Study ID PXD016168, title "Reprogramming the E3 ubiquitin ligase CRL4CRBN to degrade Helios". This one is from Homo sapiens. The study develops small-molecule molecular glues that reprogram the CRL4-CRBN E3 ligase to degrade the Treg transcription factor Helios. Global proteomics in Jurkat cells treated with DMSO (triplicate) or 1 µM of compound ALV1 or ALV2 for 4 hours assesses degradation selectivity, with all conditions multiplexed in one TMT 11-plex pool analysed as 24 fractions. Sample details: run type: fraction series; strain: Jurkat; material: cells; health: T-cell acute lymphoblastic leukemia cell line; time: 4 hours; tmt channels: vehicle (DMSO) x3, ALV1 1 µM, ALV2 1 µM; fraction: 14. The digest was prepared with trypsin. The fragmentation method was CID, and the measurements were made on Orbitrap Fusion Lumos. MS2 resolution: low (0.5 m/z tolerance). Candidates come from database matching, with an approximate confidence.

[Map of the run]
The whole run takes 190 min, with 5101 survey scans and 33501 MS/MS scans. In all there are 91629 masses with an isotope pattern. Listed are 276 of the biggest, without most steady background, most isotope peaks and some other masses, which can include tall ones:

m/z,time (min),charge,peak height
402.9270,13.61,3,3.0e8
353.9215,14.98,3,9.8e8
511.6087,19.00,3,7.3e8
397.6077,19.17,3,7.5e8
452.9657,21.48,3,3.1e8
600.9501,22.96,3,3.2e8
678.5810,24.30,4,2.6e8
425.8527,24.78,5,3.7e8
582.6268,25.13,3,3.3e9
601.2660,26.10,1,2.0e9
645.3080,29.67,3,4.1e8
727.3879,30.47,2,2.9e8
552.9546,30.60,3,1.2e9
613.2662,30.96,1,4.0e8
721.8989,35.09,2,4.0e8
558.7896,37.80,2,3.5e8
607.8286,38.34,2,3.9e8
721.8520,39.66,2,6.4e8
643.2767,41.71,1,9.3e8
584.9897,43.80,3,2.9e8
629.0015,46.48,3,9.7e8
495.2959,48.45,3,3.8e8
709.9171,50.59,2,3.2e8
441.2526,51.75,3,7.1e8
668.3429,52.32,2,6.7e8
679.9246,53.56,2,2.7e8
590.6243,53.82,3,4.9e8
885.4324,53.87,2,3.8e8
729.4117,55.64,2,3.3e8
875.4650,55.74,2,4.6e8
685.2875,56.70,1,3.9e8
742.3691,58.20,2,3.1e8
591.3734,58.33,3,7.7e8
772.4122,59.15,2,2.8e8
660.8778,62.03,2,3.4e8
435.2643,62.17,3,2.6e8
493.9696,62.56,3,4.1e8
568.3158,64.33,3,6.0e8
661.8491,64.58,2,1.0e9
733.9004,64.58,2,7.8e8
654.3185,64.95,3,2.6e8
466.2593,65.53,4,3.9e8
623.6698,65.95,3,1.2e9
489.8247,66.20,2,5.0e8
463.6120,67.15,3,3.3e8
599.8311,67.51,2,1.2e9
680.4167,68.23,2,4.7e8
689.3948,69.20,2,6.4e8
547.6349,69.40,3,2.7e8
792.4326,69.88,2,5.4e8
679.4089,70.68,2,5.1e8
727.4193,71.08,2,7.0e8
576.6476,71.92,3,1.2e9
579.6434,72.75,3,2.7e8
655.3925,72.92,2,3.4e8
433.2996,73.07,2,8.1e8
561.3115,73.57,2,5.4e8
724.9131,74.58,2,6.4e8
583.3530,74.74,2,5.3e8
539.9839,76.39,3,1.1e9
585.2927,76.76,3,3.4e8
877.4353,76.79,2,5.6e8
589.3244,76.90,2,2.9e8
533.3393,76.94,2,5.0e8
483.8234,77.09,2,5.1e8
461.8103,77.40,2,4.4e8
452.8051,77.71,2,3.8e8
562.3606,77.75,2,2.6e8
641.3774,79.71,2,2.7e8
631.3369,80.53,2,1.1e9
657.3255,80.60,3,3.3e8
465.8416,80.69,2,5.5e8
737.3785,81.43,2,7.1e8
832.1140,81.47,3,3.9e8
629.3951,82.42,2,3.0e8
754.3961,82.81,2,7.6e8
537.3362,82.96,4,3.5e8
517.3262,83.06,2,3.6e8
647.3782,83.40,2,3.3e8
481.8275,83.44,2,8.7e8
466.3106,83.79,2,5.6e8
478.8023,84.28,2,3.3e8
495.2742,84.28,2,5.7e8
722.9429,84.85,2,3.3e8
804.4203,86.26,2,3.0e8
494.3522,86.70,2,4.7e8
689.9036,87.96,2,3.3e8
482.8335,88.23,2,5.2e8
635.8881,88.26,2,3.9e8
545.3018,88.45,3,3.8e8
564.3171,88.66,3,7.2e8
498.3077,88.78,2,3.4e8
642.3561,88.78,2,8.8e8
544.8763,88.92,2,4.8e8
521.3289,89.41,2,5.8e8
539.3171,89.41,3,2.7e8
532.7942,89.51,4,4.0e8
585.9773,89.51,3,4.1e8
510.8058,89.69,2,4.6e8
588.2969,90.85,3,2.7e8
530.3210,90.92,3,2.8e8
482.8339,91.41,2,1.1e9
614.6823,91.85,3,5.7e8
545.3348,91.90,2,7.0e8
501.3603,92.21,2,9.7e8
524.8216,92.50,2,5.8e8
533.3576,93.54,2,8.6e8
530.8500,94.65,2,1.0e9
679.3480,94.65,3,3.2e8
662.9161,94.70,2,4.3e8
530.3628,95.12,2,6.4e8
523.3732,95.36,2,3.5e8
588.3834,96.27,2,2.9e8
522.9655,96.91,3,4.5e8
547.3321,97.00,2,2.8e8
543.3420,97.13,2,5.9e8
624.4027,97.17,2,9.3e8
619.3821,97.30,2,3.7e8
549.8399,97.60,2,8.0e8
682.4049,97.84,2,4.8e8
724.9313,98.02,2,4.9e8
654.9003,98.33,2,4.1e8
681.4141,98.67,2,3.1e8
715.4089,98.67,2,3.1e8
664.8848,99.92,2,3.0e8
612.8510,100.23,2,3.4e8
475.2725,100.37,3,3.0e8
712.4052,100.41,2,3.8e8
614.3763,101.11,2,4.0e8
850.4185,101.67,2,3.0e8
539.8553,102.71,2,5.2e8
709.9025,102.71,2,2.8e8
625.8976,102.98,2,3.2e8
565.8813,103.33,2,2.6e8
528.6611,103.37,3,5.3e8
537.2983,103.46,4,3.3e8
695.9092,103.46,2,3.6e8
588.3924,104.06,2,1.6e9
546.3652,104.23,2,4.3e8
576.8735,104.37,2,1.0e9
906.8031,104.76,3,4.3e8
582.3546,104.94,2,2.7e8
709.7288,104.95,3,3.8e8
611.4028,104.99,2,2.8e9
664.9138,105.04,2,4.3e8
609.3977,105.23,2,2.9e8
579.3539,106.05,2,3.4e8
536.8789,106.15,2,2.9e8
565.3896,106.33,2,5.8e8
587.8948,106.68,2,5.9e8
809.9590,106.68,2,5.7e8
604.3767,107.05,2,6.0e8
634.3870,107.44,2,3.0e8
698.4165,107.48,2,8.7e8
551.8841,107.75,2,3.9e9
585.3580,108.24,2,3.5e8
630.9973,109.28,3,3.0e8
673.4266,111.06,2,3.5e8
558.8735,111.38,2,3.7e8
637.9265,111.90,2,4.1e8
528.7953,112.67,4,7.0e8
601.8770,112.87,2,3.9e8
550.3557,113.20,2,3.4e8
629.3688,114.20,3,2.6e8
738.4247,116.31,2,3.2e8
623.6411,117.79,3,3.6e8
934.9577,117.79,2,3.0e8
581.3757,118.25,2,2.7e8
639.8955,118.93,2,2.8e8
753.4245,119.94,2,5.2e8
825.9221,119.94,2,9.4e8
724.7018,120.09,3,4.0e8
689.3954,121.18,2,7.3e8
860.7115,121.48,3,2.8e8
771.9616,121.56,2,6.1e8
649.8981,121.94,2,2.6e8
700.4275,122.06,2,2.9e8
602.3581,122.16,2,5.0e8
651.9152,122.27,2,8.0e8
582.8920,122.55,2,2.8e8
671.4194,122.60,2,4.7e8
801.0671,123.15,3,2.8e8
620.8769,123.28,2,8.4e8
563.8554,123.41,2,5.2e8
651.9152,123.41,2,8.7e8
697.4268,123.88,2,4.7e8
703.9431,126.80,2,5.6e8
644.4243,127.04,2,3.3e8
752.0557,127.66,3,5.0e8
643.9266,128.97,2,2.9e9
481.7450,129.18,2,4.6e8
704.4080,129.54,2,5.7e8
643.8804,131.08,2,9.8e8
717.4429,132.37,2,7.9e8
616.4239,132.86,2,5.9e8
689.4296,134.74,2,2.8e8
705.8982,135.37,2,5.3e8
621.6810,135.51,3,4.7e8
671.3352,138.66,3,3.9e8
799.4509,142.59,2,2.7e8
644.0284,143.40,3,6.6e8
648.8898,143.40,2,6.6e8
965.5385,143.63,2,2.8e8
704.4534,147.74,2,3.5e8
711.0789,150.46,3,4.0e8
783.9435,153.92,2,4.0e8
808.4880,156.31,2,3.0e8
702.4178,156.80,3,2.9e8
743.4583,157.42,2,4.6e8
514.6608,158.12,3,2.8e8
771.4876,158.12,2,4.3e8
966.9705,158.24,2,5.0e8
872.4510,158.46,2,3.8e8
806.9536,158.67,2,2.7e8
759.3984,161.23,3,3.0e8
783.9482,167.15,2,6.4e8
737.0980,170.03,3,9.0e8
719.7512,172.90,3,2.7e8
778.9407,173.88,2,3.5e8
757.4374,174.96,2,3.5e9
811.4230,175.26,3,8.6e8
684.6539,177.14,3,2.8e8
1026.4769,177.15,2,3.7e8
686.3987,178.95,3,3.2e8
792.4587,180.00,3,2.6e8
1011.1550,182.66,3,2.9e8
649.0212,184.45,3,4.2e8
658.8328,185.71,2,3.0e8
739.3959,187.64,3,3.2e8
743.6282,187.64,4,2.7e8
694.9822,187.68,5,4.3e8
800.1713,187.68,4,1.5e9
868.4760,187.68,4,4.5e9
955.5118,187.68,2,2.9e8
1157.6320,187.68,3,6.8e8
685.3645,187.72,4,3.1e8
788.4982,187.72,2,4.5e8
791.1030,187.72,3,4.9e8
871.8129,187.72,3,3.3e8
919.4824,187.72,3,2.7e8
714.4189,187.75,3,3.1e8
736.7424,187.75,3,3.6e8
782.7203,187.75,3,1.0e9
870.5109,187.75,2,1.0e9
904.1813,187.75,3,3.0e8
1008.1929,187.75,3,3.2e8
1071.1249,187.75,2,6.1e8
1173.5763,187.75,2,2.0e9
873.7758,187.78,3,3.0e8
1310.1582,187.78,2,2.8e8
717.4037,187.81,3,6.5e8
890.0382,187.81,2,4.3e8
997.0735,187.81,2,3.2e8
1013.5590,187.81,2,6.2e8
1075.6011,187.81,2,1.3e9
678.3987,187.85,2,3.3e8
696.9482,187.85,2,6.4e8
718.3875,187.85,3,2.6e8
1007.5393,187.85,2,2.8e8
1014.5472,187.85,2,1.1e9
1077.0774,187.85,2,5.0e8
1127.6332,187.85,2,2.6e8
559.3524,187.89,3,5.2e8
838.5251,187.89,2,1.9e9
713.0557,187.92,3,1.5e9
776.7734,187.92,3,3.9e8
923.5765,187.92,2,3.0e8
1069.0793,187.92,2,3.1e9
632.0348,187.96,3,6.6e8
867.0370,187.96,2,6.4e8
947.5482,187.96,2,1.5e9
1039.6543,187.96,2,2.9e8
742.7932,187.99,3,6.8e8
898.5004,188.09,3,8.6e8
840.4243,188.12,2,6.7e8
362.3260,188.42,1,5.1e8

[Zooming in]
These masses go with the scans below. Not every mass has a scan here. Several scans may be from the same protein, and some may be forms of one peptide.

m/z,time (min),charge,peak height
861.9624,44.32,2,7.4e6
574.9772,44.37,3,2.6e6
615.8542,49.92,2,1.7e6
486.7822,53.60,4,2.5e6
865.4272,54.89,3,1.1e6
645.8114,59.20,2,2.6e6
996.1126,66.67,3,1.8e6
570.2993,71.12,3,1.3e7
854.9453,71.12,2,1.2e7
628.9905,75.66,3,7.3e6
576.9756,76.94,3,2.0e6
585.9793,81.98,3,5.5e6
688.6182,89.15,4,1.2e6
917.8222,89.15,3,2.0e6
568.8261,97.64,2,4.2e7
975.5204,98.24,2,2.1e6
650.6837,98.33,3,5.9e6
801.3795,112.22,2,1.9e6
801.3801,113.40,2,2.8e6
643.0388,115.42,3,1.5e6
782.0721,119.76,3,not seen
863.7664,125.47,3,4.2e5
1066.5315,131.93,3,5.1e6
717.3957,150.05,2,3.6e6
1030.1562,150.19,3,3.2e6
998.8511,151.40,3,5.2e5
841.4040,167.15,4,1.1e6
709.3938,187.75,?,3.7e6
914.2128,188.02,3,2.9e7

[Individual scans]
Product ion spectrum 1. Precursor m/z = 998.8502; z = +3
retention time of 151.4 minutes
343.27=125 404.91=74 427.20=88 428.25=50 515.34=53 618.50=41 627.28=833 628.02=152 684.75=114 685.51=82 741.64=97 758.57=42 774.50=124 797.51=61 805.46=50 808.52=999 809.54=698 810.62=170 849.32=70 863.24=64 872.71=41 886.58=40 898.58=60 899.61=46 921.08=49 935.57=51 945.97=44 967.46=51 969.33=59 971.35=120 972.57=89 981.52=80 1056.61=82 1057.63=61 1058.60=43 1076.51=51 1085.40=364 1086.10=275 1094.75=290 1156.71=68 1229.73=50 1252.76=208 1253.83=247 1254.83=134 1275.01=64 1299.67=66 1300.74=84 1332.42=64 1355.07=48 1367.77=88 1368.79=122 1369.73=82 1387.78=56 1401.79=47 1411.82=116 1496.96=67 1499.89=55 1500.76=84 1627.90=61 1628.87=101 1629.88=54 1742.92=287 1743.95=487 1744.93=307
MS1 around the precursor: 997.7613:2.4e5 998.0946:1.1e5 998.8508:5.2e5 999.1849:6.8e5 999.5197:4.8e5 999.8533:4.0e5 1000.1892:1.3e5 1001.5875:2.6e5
Likeliest peptide: (tmt)-LPGDGQTSAGDASLQDPPSYPPVQVIR (highly likely, 90%)
Identified fragments: 808.52 -> y7+, 627.28 -> y11++, 1085.40 -> b20-H2O++, 1742.92 -> b16+, 1252.76 -> y11+, 343.27 -> b1+, 684.75 -> b13-H2O++ or y12++, 741.64 -> b14-H2O++, 1367.77 -> y12+, 1056.61 -> b9+, 404.91 -> y7++, 1299.67 -> b12+, 1627.90 -> b15+, 797.51 -> b6+, 1057.63 -> b9+ isotope, 898.58 -> b7+, 1499.89 -> b14+, 515.34 -> y4+, 967.46 -> b8-H2O+, 1401.79 -> b26-H2O++

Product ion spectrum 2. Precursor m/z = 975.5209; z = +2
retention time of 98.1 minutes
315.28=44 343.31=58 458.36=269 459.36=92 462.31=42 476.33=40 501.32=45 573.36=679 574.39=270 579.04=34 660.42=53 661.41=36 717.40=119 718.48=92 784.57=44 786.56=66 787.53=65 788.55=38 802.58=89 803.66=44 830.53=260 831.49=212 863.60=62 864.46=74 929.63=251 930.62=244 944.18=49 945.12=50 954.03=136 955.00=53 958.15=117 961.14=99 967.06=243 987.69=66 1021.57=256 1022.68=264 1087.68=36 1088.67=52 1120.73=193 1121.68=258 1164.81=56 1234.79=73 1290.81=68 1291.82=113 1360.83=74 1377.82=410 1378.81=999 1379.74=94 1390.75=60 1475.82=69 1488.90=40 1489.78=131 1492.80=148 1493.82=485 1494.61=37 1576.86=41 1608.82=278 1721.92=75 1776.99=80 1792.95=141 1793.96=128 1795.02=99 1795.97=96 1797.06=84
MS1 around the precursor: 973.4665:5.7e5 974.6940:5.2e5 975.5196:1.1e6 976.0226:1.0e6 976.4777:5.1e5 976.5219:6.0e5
Likeliest peptide: (tmt)-LDDSGIVGTSSQVSSLR (almost certain, 99%)
Identified fragments: 573.36 -> b3+, 1377.82 -> y14+, 574.39 -> b3+ isotope, 458.36 -> b2+, 830.53 -> b6+, 1021.57 -> y10+, 929.63 -> b7+, 1120.73 -> y11+, 1492.80 -> y15+, 717.40 -> b5+, 459.36 -> b2+ isotope, 802.58 -> a6+, 1360.83 -> y14-NH3+, 1475.82 -> y15-NH3+, 1290.81 -> y13+, 863.60 -> y8+, 343.31 -> b1+, 660.42 -> b4+, 315.28 -> a1+, 462.31 -> y4+, 1488.90 -> b13+, 1087.68 -> b9+

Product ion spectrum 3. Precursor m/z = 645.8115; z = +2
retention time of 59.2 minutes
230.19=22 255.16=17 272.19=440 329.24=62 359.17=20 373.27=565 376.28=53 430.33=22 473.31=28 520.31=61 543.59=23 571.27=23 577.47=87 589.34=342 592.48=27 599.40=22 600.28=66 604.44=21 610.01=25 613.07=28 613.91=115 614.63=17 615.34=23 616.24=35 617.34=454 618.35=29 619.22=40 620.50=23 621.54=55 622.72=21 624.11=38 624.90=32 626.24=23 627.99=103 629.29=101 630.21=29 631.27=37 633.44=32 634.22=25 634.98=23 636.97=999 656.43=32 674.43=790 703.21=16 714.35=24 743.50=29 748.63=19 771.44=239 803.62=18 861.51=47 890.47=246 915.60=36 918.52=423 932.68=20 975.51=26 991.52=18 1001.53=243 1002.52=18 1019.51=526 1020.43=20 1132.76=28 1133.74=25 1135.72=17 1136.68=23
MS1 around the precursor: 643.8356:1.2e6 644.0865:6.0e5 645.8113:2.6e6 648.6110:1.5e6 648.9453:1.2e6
Likeliest peptide: (tmt)-EQ(deam)GEPM(ox)TPR (highly likely, 90%)
Identified fragments: 636.97 -> precursor-H2O++, 674.43 -> b4+, 373.27 -> y3+, 1019.51 -> b7+, 617.34 -> y5+, 272.19 -> y2+, 918.52 -> b6+, 890.47 -> a6+, 1001.53 -> b7-H2O+, 771.44 -> b5+, 600.28 -> y5-NH3+, 520.31 -> y4+, 656.43 -> b4-H2O+, 618.35 -> y5+ isotope, 599.40 -> y5-H2O+, 1020.43 -> b7+ isotope, 255.16 -> y2-NH3+

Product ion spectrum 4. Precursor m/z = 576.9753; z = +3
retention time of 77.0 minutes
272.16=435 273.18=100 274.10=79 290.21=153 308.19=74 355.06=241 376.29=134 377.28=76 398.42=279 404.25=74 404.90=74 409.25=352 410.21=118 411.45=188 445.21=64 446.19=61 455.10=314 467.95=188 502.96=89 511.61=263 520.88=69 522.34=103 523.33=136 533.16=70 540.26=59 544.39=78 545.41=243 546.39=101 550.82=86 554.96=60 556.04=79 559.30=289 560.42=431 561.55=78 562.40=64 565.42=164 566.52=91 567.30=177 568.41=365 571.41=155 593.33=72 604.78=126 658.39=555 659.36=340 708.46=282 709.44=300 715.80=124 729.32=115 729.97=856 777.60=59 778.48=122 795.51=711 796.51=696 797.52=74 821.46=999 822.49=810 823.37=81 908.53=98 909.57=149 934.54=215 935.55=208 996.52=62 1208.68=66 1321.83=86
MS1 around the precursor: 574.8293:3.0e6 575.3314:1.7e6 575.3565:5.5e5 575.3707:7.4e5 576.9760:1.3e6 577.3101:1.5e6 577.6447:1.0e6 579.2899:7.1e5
Likeliest peptide: (tmt)-Q(deam)ADLYISEGLHPR (highly likely, 90%)
Identified fragments: 821.46 -> b5+, 795.51 -> y7+, 658.39 -> b4+, 272.16 -> y2+, 409.25 -> y3+, 455.10 -> y8++, 708.46 -> y6+, 398.42 -> y7++, 511.61 -> b7++, 545.41 -> b3+, 355.06 -> y6++, 934.54 -> b6+, 411.45 -> b5++, 467.95 -> b6++, 290.21 -> y5++, 604.78 -> b9++, 410.21 -> y3+ isotope, 729.32 -> b11++, 522.34 -> y4+, 546.39 -> b3+ isotope, 908.53 -> y8+

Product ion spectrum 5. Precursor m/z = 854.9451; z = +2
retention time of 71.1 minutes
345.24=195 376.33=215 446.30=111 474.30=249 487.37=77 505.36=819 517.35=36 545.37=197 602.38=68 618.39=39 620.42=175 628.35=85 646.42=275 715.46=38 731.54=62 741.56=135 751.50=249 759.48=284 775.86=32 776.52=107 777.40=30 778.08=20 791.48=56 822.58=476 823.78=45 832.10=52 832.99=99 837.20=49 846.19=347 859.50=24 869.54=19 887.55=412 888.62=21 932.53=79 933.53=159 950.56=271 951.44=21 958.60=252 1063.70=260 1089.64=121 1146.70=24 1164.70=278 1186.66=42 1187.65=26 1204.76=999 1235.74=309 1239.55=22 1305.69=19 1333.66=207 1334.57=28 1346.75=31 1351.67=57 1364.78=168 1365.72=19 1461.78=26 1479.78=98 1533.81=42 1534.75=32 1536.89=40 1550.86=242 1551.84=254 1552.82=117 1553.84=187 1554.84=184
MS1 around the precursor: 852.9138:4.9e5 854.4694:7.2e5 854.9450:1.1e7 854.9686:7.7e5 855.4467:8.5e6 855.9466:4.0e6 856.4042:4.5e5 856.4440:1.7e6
Likeliest peptide: (tmt)-DEATLQAMDEK(tmt) (almost certain, 99%)
Identified fragments: 1204.76 -> b9+, 505.36 -> y2+, 822.58 -> y5+, 887.55 -> b6+, 846.19 -> precursor-H2O++, 1235.74 -> y9+, 759.48 -> b5+, 1164.70 -> y8+, 646.42 -> b4+, 950.56 -> y6+, 1063.70 -> y7+, 958.60 -> b7+, 474.30 -> b2+, 751.50 -> y4+, 376.33 -> y1+, 1333.66 -> b10+, 545.37 -> b3+, 345.24 -> b1+, 620.42 -> y3+, 1364.78 -> y10+, 933.53 -> y6-NH3+, 741.56 -> b5-H2O+, 1089.64 -> b8+, 446.30 -> a2+, 628.35 -> b4-H2O+, 932.53 -> y6-H2O+, 487.37 -> y2-H2O+, 602.38 -> y3-H2O+, 731.54 -> a5+, 823.78 -> y5+ isotope, 1186.66 -> b9-H2O+, 517.35 -> a3+, 1346.75 -> y10-H2O+, 1334.57 -> b10+ isotope, 1146.70 -> y8-H2O+, 859.50 -> a6+, 888.62 -> b6+ isotope, 951.44 -> y6+ isotope, 1365.72 -> y10+ isotope, 1305.69 -> a10+, 869.54 -> b6-H2O+

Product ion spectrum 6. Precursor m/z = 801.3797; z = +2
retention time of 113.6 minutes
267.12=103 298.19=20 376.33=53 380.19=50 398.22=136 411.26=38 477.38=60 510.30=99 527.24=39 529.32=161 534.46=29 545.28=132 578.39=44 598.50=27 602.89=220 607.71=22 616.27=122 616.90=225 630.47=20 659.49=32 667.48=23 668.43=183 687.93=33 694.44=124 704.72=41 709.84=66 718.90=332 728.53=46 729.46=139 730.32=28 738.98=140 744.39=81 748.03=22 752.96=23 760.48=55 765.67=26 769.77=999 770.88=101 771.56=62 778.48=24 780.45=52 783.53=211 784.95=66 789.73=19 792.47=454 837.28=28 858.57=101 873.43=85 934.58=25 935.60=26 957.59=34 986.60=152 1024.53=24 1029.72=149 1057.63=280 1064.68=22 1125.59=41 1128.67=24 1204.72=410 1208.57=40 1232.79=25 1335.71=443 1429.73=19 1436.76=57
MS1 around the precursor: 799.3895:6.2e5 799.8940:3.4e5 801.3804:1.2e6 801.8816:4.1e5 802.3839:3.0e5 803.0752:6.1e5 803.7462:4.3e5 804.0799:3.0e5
Likeliest peptide: (tmt)-NATNVEQAFMTM(ox) (almost certain, 99%)
Identified fragments: 792.47 -> precursor-H2O++, 1335.71 -> b10+, 1204.72 -> b9+, 1057.63 -> b8+, 986.60 -> b7+, 1029.72 -> a8+, 729.46 -> b5+, 398.22 -> y3+, 545.28 -> y4+, 616.27 -> y5+, 267.12 -> y2+, 858.57 -> b6+, 873.43 -> y7+, 744.39 -> y6+, 1436.76 -> b11+, 380.19 -> y3-H2O+, 527.24 -> y4-H2O+, 730.32 -> b5+ isotope, 630.47 -> b4+

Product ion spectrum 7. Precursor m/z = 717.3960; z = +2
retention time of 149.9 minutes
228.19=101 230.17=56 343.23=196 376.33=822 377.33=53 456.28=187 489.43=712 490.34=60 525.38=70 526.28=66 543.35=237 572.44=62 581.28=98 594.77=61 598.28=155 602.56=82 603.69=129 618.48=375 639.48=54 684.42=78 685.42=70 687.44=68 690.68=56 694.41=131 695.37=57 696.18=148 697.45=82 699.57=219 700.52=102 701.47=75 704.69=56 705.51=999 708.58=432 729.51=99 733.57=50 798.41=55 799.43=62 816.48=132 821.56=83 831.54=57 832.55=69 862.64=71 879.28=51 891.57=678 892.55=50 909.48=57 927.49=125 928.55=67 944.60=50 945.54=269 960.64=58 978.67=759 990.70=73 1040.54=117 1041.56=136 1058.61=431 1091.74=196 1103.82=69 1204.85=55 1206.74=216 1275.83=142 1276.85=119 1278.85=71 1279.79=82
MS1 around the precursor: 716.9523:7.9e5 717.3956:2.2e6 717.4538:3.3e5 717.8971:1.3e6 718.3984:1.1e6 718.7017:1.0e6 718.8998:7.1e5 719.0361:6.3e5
Likeliest peptide: NLDLSWSELK(tmt) (almost certain, 99%)
Identified fragments: 705.51 -> y4+, 376.33 -> y1+, 978.67 -> y6+, 489.43 -> y2+, 891.57 -> y5+, 708.58 -> precursor-H2O++, 1058.61 -> b9+, 618.48 -> y3+, 945.54 -> b8+, 543.35 -> b5+, 1206.74 -> y8+, 343.23 -> b3+, 1091.74 -> y7+, 456.28 -> b4+, 1041.56 -> b9-NH3+, 816.48 -> b7+, 927.49 -> b8-H2O+, 1040.54 -> b9-H2O+, 228.19 -> b2+, 729.51 -> b6+, 525.38 -> b5-H2O+, 687.44 -> y4-H2O+, 799.43 -> b7-NH3+, 490.34 -> y2+ isotope, 960.64 -> y6-H2O+, 798.41 -> b7-H2O+, 377.33 -> y1+ isotope, 892.55 -> y5+ isotope

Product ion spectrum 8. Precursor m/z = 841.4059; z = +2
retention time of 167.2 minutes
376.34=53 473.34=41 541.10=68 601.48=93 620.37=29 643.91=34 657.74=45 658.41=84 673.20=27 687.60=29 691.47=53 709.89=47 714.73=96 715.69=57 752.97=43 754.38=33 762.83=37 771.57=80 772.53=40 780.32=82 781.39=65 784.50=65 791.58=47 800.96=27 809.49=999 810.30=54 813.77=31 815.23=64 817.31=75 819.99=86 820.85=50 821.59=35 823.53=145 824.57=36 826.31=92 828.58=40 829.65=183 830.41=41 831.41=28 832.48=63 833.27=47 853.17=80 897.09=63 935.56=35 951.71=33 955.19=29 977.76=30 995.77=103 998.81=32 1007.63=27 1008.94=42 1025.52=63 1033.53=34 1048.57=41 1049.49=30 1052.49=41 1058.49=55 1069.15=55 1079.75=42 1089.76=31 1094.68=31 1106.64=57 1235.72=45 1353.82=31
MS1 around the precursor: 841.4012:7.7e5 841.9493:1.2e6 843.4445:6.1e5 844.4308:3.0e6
Likeliest peptide: no peptide assigned

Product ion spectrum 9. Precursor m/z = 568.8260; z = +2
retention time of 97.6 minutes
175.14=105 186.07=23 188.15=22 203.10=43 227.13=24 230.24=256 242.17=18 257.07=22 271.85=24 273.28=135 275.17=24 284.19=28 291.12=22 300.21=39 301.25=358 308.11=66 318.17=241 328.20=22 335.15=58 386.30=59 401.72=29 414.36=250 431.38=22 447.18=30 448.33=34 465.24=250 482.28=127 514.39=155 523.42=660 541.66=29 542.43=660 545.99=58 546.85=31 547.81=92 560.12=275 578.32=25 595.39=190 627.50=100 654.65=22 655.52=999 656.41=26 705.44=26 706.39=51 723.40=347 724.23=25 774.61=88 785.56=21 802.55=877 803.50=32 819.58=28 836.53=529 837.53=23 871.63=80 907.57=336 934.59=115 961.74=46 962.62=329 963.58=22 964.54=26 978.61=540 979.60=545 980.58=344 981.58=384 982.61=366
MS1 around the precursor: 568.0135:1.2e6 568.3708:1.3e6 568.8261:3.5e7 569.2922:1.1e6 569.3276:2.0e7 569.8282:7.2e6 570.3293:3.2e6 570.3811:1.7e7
Likeliest peptide: (tmt)-ALQIFC(cam)R (almost certain, 99%)
Identified fragments: 655.52 -> b4+, 802.55 -> b5+, 542.43 -> b3+, 836.53 -> y6+, 301.25 -> b1+, 723.40 -> y5+, 962.62 -> b6+, 560.12 -> precursor-H2O++, 414.36 -> b2+, 465.24 -> y3-NH3+, 318.17 -> y2-NH3+, 595.39 -> y4+, 514.39 -> a3+, 273.28 -> a1+, 482.28 -> y3+, 934.59 -> a6+, 175.14 -> y1+, 627.50 -> a4+, 774.61 -> a5+, 386.30 -> a2+, 335.15 -> y2+, 706.39 -> y5-NH3+, 803.50 -> b5+ isotope, 819.58 -> y6-NH3+, 656.41 -> b4+ isotope, 705.44 -> y5-H2O+, 724.23 -> y5+ isotope, 578.32 -> y4-NH3+, 837.53 -> y6+ isotope, 963.58 -> b6+ isotope, 785.56 -> b5-NH3+

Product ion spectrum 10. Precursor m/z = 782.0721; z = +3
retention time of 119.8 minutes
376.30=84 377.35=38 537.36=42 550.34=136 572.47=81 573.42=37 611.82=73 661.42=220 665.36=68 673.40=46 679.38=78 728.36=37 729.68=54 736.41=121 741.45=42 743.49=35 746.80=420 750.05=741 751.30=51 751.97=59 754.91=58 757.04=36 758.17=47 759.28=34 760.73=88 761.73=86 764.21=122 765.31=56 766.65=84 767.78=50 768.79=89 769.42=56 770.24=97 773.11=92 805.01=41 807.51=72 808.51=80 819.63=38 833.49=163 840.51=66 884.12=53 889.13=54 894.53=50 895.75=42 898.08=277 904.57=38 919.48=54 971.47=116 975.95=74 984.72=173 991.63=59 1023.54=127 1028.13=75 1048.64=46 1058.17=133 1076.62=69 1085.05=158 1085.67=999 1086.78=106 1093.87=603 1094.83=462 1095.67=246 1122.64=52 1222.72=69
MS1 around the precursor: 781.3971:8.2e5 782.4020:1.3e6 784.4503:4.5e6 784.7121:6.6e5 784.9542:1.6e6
Likeliest peptide: (tmt)-FC(cam)QAASEVGK(tmt)EEFLDR (almost certain, 99%)
Identified fragments: 1085.67 -> b15++, 898.08 -> b12++, 661.42 -> y9++ or y5-H2O+, 984.72 -> y15++, 833.49 -> b11++, 550.34 -> y4+, 1023.54 -> b7+, 736.41 -> b4+, 971.47 -> b13++, 808.51 -> y6+, 679.38 -> y5+, 1028.13 -> b14++, 611.82 -> y8++, 807.51 -> b5+, 1222.72 -> y8+, 665.36 -> b3+, 840.51 -> y13++, 1122.64 -> b8+, 894.53 -> b6+, 537.36 -> b2+, 805.01 -> y12++, 904.57 -> y14++

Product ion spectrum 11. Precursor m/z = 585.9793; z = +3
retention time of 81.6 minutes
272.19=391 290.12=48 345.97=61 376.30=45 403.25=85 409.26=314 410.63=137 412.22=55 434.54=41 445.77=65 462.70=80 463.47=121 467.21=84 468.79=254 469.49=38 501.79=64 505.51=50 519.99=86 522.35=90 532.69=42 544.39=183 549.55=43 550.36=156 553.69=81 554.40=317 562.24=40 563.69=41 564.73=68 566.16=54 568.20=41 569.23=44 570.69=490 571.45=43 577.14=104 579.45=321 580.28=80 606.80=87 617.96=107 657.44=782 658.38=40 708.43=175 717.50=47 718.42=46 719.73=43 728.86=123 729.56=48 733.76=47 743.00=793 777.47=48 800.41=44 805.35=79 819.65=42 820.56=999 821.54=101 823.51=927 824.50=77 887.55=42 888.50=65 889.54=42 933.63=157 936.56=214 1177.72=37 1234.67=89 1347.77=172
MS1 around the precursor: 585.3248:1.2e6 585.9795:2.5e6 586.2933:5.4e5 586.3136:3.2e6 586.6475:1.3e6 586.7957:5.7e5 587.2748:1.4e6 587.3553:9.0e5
Compared with scan 4, this peptide measures about 27.01 Da heavier. The peaks in common include that scan's y2+, y3+, y4+ and y6+. Moved by the same mass, divided by the ion's charge: that scan's b9++ to 617.96, b11++ to 743.00, y8++ to 468.79.
Likeliest peptide: (tmt)-QADLYIS(fo)EGLHPR (highly likely, 90%)
Identified fragments: 820.56 -> b5+, 823.51 -> y7+, 743.00 -> b11++, 657.44 -> b4+, 272.19 -> y2+, 579.45 -> y5+, 409.26 -> y3+, 468.79 -> y8++, 936.56 -> y8+, 544.39 -> b3+, 708.43 -> y6+, 1347.77 -> b10+, 933.63 -> b6+, 550.36 -> y9++, 617.96 -> b9++, 821.54 -> b5+ isotope, 522.35 -> y4+, 1234.67 -> b9+, 606.80 -> y10++, 403.25 -> y7-H2O++, 467.21 -> y12+++ or b6++, 580.28 -> y5+ isotope, 824.50 -> y7+ isotope, 658.38 -> b4+ isotope, 1177.72 -> b8+

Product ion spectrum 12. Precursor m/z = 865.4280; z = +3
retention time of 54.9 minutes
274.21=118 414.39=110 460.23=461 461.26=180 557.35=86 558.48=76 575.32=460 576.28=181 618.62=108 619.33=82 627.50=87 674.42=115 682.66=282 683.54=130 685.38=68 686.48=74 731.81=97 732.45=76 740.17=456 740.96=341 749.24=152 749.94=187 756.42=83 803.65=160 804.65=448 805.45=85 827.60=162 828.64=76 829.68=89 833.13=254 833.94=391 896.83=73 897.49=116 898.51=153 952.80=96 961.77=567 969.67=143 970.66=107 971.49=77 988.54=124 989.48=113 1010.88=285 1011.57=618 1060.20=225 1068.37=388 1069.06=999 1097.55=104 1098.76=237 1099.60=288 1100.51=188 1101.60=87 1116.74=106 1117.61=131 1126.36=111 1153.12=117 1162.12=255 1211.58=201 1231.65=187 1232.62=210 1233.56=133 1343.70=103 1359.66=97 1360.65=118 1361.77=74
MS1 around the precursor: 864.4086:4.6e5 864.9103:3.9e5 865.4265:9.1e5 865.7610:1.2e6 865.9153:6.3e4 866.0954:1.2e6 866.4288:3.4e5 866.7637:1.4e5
Likeliest peptide: (tmt)-DVLQAAAAEHQDQGQEVN(deam)GEVR (almost certain, 99%)
Identified fragments: 460.23 -> y4+, 575.32 -> y5+, 740.17 -> b12++, 1068.37 -> b18++, 1099.60 -> y10-NH3+, 682.66 -> b11++, 1098.76 -> b9+, 1100.51 -> y10-NH3+ isotope, 1231.65 -> y11+, 576.28 -> y5+ isotope, 461.26 -> y4+ isotope, 827.60 -> b6+, 898.51 -> b7+, 749.24 -> y13++, 969.67 -> b8+, 988.54 -> y9+, 274.21 -> y2+, 674.42 -> y6+, 618.62 -> b10++, 970.66 -> b8+ isotope, 1116.74 -> y10+ or y21-H2O++, 1359.66 -> y12+, 557.35 -> b3+ or y5-H2O+, 756.42 -> b5+, 828.64 -> b6+ isotope, 896.83 -> b15++, 685.38 -> b4+

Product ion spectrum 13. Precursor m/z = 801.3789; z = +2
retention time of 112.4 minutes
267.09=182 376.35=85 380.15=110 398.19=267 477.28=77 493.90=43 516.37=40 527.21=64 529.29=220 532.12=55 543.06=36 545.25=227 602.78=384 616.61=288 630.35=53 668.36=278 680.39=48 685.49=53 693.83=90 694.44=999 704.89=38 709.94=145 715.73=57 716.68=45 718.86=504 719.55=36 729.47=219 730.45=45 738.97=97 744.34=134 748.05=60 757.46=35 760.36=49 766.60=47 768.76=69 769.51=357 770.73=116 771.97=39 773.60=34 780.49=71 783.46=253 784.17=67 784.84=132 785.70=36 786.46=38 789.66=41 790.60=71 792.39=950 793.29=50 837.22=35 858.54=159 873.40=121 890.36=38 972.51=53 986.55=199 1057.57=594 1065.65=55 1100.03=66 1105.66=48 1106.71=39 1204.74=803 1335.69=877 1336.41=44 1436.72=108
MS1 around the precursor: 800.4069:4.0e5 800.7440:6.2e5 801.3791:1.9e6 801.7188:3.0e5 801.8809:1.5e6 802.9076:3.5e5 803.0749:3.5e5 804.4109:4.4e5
Same precursor as scan 6. The peaks in common include that scan's b9+, b10+, b11+, y2+, y3+, y4+, y6+ and y7+.
Likeliest peptide: (tmt)-NATNVEQAFMTM(ox) (almost certain, 99%)
Identified fragments: 792.39 -> precursor-H2O++, 1335.69 -> b10+, 1204.74 -> b9+, 1057.57 -> b8+, 398.19 -> y3+, 545.25 -> y4+, 729.47 -> b5+, 986.55 -> b7+, 267.09 -> y2+, 858.54 -> b6+, 744.34 -> y6+, 873.40 -> y7+, 380.15 -> y3-H2O+, 1436.72 -> b11+, 527.21 -> y4-H2O+, 630.35 -> b4+, 972.51 -> y8+, 730.45 -> b5+ isotope, 516.37 -> b3+

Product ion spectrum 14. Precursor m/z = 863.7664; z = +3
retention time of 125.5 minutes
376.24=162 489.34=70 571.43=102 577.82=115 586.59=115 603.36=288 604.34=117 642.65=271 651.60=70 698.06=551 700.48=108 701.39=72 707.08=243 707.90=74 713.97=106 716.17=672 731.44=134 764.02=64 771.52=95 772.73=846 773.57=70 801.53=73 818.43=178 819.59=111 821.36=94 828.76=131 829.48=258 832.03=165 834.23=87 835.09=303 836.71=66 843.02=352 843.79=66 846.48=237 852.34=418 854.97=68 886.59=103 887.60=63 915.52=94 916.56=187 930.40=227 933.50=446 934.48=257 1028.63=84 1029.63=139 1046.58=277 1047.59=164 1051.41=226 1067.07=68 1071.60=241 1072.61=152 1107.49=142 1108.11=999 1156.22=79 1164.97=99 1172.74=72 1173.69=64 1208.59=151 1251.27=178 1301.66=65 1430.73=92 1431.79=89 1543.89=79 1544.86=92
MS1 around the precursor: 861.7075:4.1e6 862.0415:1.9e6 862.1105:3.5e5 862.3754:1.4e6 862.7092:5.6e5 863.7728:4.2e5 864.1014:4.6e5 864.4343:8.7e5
Likeliest peptide: (tmt)-IEVEADGQTEEILDSQNLNSR (almost certain, 99%)
Identified fragments: 772.73 -> b12++, 716.17 -> b11++, 933.50 -> y8+, 852.34 -> y15++, 603.36 -> y5+, 1046.58 -> y9+, 934.48 -> y8+ isotope, 707.08 -> b11-H2O++, 1071.60 -> b8+, 930.40 -> b15++, 818.43 -> y7+, 1047.59 -> y9+ isotope, 376.24 -> y3+, 1072.61 -> b8+ isotope, 1208.59 -> b20++, 1107.49 -> b18++, 1029.63 -> y9-NH3+, 731.44 -> y6+, 604.34 -> y5+ isotope, 819.59 -> y7+ isotope, 700.48 -> b4+, 886.59 -> b6+ or b14++, 571.43 -> b3+, 1164.97 -> b19++, 771.52 -> b5+, 915.52 -> a7+ or y8-H2O+, 1544.86 -> b12+ isotope, 1430.73 -> b11+, 1431.79 -> b11+ isotope, 1028.63 -> y9-H2O+, 1543.89 -> b12+, 801.53 -> y7-NH3+, 1172.74 -> b9+, 489.34 -> y4+, 651.60 -> b10++, 1301.66 -> b10+, 1173.69 -> b9+ isotope

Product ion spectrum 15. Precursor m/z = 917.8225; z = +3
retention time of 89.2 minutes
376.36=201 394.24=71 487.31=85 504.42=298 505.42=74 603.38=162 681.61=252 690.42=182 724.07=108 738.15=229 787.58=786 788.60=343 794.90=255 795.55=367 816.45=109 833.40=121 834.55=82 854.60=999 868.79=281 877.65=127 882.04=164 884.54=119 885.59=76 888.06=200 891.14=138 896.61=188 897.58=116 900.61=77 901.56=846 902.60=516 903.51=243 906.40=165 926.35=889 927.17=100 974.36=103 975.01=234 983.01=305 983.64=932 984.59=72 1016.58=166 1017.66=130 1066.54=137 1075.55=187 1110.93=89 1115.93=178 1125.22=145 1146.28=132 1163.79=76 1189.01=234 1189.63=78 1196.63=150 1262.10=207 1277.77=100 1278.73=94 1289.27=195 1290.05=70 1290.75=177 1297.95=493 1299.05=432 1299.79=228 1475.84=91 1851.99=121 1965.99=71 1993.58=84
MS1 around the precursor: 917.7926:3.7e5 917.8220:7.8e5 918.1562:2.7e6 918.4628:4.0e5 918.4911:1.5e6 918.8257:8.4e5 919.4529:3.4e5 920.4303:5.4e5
Likeliest peptide: (tmt)-MTSQRPVSSTGINFDNPSVQK(tmt) (almost certain, 99%)
Identified fragments: 926.35 -> b15++, 901.56 -> y6+, 787.58 -> y5+, 902.60 -> y6+ isotope, 788.60 -> y5+ isotope, 983.01 -> b16++, 504.42 -> y2+, 868.79 -> b14++, 794.90 -> b13++, 681.61 -> b11++, 1189.01 -> b20++, 738.15 -> b12++, 376.36 -> y1+, 690.42 -> y4+, 1016.58 -> y7+, 603.38 -> y3+, 1017.66 -> y7+ isotope, 833.40 -> b5+, 884.54 -> y6-NH3+, 816.45 -> b5-NH3+, 1277.77 -> y9+, 1278.73 -> y9+ isotope, 487.31 -> y2-NH3+, 834.55 -> b5+ isotope, 1163.79 -> y8+, 885.59 -> y6-NH3+ isotope, 505.42 -> y2+ isotope, 394.24 -> y5++

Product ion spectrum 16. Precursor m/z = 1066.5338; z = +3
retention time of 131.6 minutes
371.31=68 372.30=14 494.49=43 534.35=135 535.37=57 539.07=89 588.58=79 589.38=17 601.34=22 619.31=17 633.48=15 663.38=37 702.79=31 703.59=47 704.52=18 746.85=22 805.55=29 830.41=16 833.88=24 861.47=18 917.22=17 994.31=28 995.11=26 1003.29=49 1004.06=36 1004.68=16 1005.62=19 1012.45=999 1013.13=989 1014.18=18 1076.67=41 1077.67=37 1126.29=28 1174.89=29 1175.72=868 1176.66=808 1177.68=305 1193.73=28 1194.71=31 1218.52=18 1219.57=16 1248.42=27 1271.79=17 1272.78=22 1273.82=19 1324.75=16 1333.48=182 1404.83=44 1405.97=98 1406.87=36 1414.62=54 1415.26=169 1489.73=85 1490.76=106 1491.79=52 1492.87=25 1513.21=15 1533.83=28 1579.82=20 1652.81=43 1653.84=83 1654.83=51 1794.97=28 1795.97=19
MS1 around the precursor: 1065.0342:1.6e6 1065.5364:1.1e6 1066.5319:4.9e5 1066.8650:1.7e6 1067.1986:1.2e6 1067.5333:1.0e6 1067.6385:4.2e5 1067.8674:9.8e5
Likeliest peptide: (tmt)-VSC(cam)SPTSGAVPPYSSSPNPYQTAVYPVR (almost certain, 99%)
Identified fragments: 1012.45 -> y18++, 1175.72 -> b10+, 1176.66 -> b10+ isotope, 534.35 -> y4+, 539.07 -> b9++, 371.31 -> y3+, 535.37 -> y4+ isotope, 1404.83 -> y12+, 1076.67 -> b9+, 663.38 -> b4+, 805.55 -> y7+, 1193.73 -> y10+, 1272.78 -> b11+, 1273.82 -> b11+ isotope, 861.47 -> b6+, 633.48 -> y5+, 372.30 -> y3+ isotope

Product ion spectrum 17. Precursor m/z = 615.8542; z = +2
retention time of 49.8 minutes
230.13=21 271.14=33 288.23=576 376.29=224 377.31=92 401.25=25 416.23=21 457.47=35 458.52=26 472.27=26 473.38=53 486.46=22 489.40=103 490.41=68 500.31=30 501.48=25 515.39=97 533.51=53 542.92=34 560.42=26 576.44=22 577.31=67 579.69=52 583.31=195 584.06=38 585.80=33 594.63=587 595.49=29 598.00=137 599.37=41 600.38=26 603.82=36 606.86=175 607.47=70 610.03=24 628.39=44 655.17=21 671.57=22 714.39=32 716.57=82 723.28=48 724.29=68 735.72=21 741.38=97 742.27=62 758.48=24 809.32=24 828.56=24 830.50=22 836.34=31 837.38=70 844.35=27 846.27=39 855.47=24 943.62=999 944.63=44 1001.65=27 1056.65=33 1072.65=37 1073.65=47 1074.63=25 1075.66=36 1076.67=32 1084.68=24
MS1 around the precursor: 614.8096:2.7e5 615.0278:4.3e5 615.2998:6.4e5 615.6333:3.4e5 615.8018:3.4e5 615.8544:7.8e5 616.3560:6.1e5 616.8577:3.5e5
Likeliest peptide: (tmt)-GNVQISDLR (almost certain, 99%)
Identified fragments: 943.62 -> b7+, 288.23 -> y2+, 606.86 -> precursor-H2O++, 741.38 -> b5+, 628.39 -> b4+, 1056.65 -> b8+, 500.31 -> b3+, 401.25 -> b2+, 828.56 -> b6+, 830.50 -> y7+

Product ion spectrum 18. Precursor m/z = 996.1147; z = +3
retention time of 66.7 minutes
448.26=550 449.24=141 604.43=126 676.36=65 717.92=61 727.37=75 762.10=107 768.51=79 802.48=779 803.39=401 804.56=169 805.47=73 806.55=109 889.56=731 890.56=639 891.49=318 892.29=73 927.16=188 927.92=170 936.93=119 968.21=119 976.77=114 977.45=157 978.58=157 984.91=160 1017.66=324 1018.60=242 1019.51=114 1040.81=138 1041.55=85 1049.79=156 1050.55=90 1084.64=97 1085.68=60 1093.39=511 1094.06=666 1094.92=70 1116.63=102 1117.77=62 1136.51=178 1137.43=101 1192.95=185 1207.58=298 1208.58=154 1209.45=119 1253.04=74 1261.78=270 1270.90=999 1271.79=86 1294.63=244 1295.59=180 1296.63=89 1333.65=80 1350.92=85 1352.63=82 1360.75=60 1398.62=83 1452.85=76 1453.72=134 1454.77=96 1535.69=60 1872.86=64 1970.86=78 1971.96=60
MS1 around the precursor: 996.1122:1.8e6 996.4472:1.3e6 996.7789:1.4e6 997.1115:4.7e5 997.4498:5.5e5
Likeliest peptide: (tmt)-MGSDGESDQASGTSSDEVQSPTGVC(cam)LR (highly likely, 90%)
Identified fragments: 802.48 -> y7+, 889.56 -> y8+, 448.26 -> y3+, 1093.39 -> b20++, 803.39 -> y7+ isotope, 1017.66 -> y9+, 1207.58 -> b10+, 1294.63 -> b11+, 1018.60 -> y9+ isotope, 927.16 -> b17-H2O++, 1295.59 -> b11+ isotope, 1136.51 -> b9+, 1049.79 -> b19++, 1208.58 -> b10+ isotope, 449.24 -> y3+ isotope, 604.43 -> y5+, 806.55 -> b6+, 1116.63 -> y10+, 1137.43 -> b9+ isotope, 1333.65 -> b12-H2O+, 1452.85 -> b13+, 676.36 -> b12++, 1117.77 -> y10+ isotope, 717.92 -> b13-H2O++, 1360.75 -> y12+

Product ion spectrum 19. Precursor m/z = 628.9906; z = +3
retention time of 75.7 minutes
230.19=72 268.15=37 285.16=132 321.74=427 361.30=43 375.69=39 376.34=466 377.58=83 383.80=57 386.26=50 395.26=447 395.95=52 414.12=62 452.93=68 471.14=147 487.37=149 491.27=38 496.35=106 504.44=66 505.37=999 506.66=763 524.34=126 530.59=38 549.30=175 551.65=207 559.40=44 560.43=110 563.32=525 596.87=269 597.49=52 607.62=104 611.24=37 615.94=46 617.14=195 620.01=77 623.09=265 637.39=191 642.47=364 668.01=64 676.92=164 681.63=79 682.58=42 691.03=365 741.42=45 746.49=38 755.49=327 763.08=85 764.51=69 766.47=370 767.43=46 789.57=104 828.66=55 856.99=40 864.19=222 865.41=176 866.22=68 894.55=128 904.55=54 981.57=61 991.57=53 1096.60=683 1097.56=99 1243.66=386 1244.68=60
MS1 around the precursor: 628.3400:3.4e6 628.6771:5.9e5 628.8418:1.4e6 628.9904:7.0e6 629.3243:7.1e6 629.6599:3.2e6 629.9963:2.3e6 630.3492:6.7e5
Likeliest peptide: (tmt)-MYLEQSDFHEK(tmt) (almost certain, 99%)
Identified fragments: 505.37 -> y2+, 1096.60 -> b7+, 376.34 -> y1+, 395.26 -> y4++, 321.74 -> y3++, 1243.66 -> b8+, 766.47 -> b4+, 691.03 -> b9++, 642.47 -> y3+, 755.49 -> b10++, 623.09 -> precursor-H2O+++, 637.39 -> b3+, 487.37 -> y2-H2O+ or y6-H2O++, 894.55 -> b5+, 524.34 -> b2+, 560.43 -> y7++, 496.35 -> a2+ or y6++, 789.57 -> y4+, 1097.56 -> b7+ isotope, 763.08 -> y10++, 681.63 -> y9++, 452.93 -> y5++, 981.57 -> b6+, 1244.68 -> b8+ isotope, 904.55 -> y5+, 991.57 -> y6+, 767.43 -> b4+ isotope, 615.94 -> y8-H2O++, 361.30 -> b1+, 491.27 -> b6++, 746.49 -> b10-H2O++

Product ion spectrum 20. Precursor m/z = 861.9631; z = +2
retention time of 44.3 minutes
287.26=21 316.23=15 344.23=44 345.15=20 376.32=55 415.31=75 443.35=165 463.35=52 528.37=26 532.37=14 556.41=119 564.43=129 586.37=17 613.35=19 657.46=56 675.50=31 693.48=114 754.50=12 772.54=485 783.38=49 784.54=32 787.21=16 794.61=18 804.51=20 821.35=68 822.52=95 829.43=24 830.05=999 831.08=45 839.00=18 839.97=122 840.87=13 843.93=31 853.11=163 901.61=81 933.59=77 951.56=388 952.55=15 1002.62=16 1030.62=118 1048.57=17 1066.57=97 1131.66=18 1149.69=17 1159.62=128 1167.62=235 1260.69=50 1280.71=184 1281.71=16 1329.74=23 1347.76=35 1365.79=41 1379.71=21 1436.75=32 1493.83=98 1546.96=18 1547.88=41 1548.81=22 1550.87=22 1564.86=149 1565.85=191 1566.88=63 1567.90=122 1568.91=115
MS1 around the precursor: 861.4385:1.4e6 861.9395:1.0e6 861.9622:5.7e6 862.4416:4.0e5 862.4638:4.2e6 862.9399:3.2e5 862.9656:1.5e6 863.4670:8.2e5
Likeliest peptide: (tmt)-GGVITDEEETSK(tmt) (almost certain, 99%)
Identified fragments: 772.54 -> b6+, 951.56 -> y6+, 1167.62 -> y8+, 1280.71 -> y9+, 443.35 -> b3+, 853.11 -> precursor-H2O++, 564.43 -> y3+, 1159.62 -> b9+, 556.41 -> b4+, 1030.62 -> b8+, 693.48 -> y4+, 1066.57 -> y7+, 822.52 -> y5+, 901.61 -> b7+, 933.59 -> y6-H2O+, 415.31 -> a3+, 657.46 -> b5+, 376.32 -> y1+, 463.35 -> y2+, 1260.69 -> b10+, 344.23 -> b2+, 1347.76 -> b11+, 1436.75 -> y11+, 675.50 -> y4-H2O+, 528.37 -> a4+, 1329.74 -> b11-H2O+, 1379.71 -> y10+, 287.26 -> b1+, 804.51 -> y5-H2O+, 1048.57 -> y7-H2O+, 1281.71 -> y9+ isotope, 952.55 -> y6+ isotope, 754.50 -> b6-H2O+

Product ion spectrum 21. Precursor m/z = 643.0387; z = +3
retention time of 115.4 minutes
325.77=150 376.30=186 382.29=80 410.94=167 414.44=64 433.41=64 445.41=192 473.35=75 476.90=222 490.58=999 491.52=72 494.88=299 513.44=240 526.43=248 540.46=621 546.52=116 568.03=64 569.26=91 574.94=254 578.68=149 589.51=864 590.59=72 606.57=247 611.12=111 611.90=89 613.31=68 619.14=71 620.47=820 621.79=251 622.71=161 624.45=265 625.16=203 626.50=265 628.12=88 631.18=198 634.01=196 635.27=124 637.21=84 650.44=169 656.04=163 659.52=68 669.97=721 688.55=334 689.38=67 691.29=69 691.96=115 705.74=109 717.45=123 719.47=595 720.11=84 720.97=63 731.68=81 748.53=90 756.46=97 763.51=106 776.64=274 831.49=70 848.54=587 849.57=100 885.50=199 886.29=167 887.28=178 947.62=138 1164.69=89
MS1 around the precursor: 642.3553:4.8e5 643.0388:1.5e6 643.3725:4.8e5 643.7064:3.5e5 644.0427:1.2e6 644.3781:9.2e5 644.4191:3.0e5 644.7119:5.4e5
Likeliest peptide: (tmt)-ALVHLGC(cam)VC(cam)VVNK(tmt) (almost certain, 99%)
Identified fragments: 490.58 -> y2+ or b7++, 589.51 -> y3+, 620.47 -> b9++, 669.97 -> b10++, 540.46 -> b8++, 719.47 -> b11++, 848.54 -> y5+, 688.55 -> y4+, 776.64 -> b12++, 513.44 -> b3+, 376.30 -> y1+, 650.44 -> b4+, 410.94 -> b6++, 325.77 -> b4++, 947.62 -> y6+, 763.51 -> b5+, 849.57 -> y5+ isotope, 1164.69 -> y8+, 637.21 -> precursor-H2O+++, 382.29 -> b5++, 473.35 -> y2-NH3+, 590.59 -> y3+ isotope, 831.49 -> y5-NH3+, 689.38 -> y4+ isotope, 414.44 -> b2+

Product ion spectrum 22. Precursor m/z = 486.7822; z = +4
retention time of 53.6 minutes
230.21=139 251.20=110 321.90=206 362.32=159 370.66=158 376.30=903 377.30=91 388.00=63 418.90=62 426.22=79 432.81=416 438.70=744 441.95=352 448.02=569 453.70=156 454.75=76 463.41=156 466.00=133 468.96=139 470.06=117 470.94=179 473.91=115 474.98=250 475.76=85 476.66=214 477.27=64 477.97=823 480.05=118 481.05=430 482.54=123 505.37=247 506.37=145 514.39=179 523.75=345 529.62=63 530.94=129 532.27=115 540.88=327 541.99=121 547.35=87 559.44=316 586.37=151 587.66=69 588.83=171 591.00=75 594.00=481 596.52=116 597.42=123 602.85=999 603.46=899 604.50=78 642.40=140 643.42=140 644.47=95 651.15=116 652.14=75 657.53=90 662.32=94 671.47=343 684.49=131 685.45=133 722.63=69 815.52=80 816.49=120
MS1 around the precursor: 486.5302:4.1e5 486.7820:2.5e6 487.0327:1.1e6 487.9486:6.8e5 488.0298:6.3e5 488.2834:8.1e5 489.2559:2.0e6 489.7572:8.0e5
Likeliest peptide: (tmt)-RDSYLPVGSHNLK(tmt) (almost certain, 99%)
Identified fragments: 602.85 -> b9++, 376.30 -> y1+, 603.46 -> y3+, 448.02 -> b10+++, 594.00 -> b9-H2O++, 432.81 -> b5++, 523.75 -> b12+++, 671.47 -> b10++, 540.88 -> y8++, 559.44 -> b8++, 586.37 -> y3-NH3+, 530.94 -> b7++, 597.42 -> y9++, 482.54 -> precursor-H2O++++, 251.20 -> b2++, 377.30 -> y1+ isotope, 604.50 -> y3+ isotope

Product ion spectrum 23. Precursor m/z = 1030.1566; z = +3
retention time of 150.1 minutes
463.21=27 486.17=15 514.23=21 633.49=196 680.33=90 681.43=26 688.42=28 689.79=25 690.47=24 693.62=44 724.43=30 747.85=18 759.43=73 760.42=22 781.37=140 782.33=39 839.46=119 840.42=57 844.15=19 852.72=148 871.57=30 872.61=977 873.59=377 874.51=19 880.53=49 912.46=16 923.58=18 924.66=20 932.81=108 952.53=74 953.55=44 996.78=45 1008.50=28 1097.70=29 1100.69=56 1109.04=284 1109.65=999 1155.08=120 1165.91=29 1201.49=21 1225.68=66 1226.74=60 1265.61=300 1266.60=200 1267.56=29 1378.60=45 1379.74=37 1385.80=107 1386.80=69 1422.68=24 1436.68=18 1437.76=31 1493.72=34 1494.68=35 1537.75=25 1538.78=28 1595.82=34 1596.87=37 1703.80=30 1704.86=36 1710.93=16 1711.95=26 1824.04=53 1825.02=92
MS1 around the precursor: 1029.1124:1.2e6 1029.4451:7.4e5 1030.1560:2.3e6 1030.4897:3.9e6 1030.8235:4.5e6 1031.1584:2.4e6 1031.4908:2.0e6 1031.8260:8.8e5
Likeliest peptide: (tmt)-TDLEAIPQQC(cam)PIDLPC(cam)QVTGC(cam)QC(cam)R (almost certain, 99%)
Identified fragments: 872.61 -> b6+, 873.59 -> b6+ isotope, 1265.61 -> y10+, 1109.04 -> y18++, 1266.60 -> y10+ isotope, 633.49 -> y10++, 852.72 -> y14++, 781.37 -> y6+, 1155.08 -> b18++, 932.81 -> y15++, 1385.80 -> b10+, 680.33 -> y5+, 759.43 -> b5+, 1386.80 -> b10+ isotope, 1225.68 -> b9+, 1226.74 -> b9+ isotope, 1824.04 -> b14+, 880.53 -> y7+, 1378.60 -> y11+, 996.78 -> y16++, 782.33 -> y6+ isotope, 1596.87 -> b12+ isotope, 1704.86 -> y14+ isotope, 1494.68 -> y12+ isotope, 1493.72 -> y12+, 1595.82 -> b12+, 1703.80 -> y14+, 1097.70 -> b8+, 1008.50 -> y8+, 688.42 -> b4+, 463.21 -> y3+, 681.43 -> y5+ isotope, 689.79 -> y11++, 760.42 -> b5+ isotope, 1710.93 -> b13+

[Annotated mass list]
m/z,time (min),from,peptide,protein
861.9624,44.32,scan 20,(tmt)-GGVITDEEETSK(tmt),POLE
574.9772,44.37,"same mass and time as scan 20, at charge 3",(tmt)-GGVITDEEETSK(tmt),POLE
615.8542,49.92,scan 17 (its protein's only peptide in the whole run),(tmt)-GNVQISDLR,TUBE1 (rests on one peptide)
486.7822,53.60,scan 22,(tmt)-RDSYLPVGSHNLK(tmt),POLE
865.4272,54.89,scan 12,(tmt)-DVLQAAAAEHQDQGQEVN(deam)GEVR,GOLGA3
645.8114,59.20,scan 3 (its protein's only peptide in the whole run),(tmt)-EQ(deam)GEPM(ox)TPR,DHX38 (rests on one peptide)
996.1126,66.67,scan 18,(tmt)-MGSDGESDQASGTSSDEVQSPTGVC(cam)LR,CDK17
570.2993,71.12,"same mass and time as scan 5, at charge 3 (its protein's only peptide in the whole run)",(tmt)-DEATLQAMDEK(tmt),KYAT1 (rests on one peptide)
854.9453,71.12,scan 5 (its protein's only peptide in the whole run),(tmt)-DEATLQAMDEK(tmt),KYAT1 (rests on one peptide)
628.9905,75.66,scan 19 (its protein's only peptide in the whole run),(tmt)-MYLEQSDFHEK(tmt),TUBGCP5 (rests on one peptide)
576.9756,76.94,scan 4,(tmt)-Q(deam)ADLYISEGLHPR,CCT6A (or a close relative)
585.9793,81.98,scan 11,(tmt)-QADLYIS(fo)EGLHPR,CCT6A (or a close relative)
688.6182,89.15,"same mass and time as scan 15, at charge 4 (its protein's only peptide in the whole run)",(tmt)-MTSQRPVSSTGINFDNPSVQK(tmt),NCOA5 (rests on one peptide)
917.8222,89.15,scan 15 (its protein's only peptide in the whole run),(tmt)-MTSQRPVSSTGINFDNPSVQK(tmt),NCOA5 (rests on one peptide)
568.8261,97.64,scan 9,(tmt)-ALQIFC(cam)R,NUP160
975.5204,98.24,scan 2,(tmt)-LDDSGIVGTSSQVSSLR,FAM221A
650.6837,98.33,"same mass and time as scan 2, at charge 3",(tmt)-LDDSGIVGTSSQVSSLR,FAM221A
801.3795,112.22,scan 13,(tmt)-NATNVEQAFMTM(ox),RAB1B (or a close relative)
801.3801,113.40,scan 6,(tmt)-NATNVEQAFMTM(ox),RAB1B (or a close relative)
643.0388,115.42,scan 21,(tmt)-ALVHLGC(cam)VC(cam)VVNK(tmt),POLE
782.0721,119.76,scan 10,(tmt)-FC(cam)QAASEVGK(tmt)EEFLDR,NUP160
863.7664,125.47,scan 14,(tmt)-IEVEADGQTEEILDSQNLNSR,EIF4G3
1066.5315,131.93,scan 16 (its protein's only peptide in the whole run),(tmt)-VSC(cam)SPTSGAVPPYSSSPNPYQTAVYPVR,FAM168B (rests on one peptide)
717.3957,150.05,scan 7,NLDLSWSELK(tmt),NUP160
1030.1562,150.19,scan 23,(tmt)-TDLEAIPQQC(cam)PIDLPC(cam)QVTGC(cam)QC(cam)R,FAM221A (or a close relative)
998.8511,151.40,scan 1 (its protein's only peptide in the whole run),(tmt)-LPGDGQTSAGDASLQDPPSYPPVQVIR,TMEM44 (rests on one peptide)
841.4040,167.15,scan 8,unknown,-
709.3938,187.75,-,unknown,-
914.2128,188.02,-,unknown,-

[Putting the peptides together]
- Scans 2 and 23: 2 peptides of Isoform 2 of Protein FAM221A (FAM221A, A4D161-2). These scans cover residues 86-109 and 207-223 of its 262 residues. 1 of the peptides could also come from a close relative.
- Scans 7, 9 and 10: 3 peptides of Nuclear pore complex protein Nup160 (NUP160, Q12769). These scans cover residues 475-481, 486-495 and 930-945 of its 1436 residues.
- Scans 20, 21 and 22: 3 peptides of DNA polymerase epsilon catalytic subunit A (POLE, Q07864). These scans cover residues 198-209, 413-425 and 1437-1449 of its 2286 residues.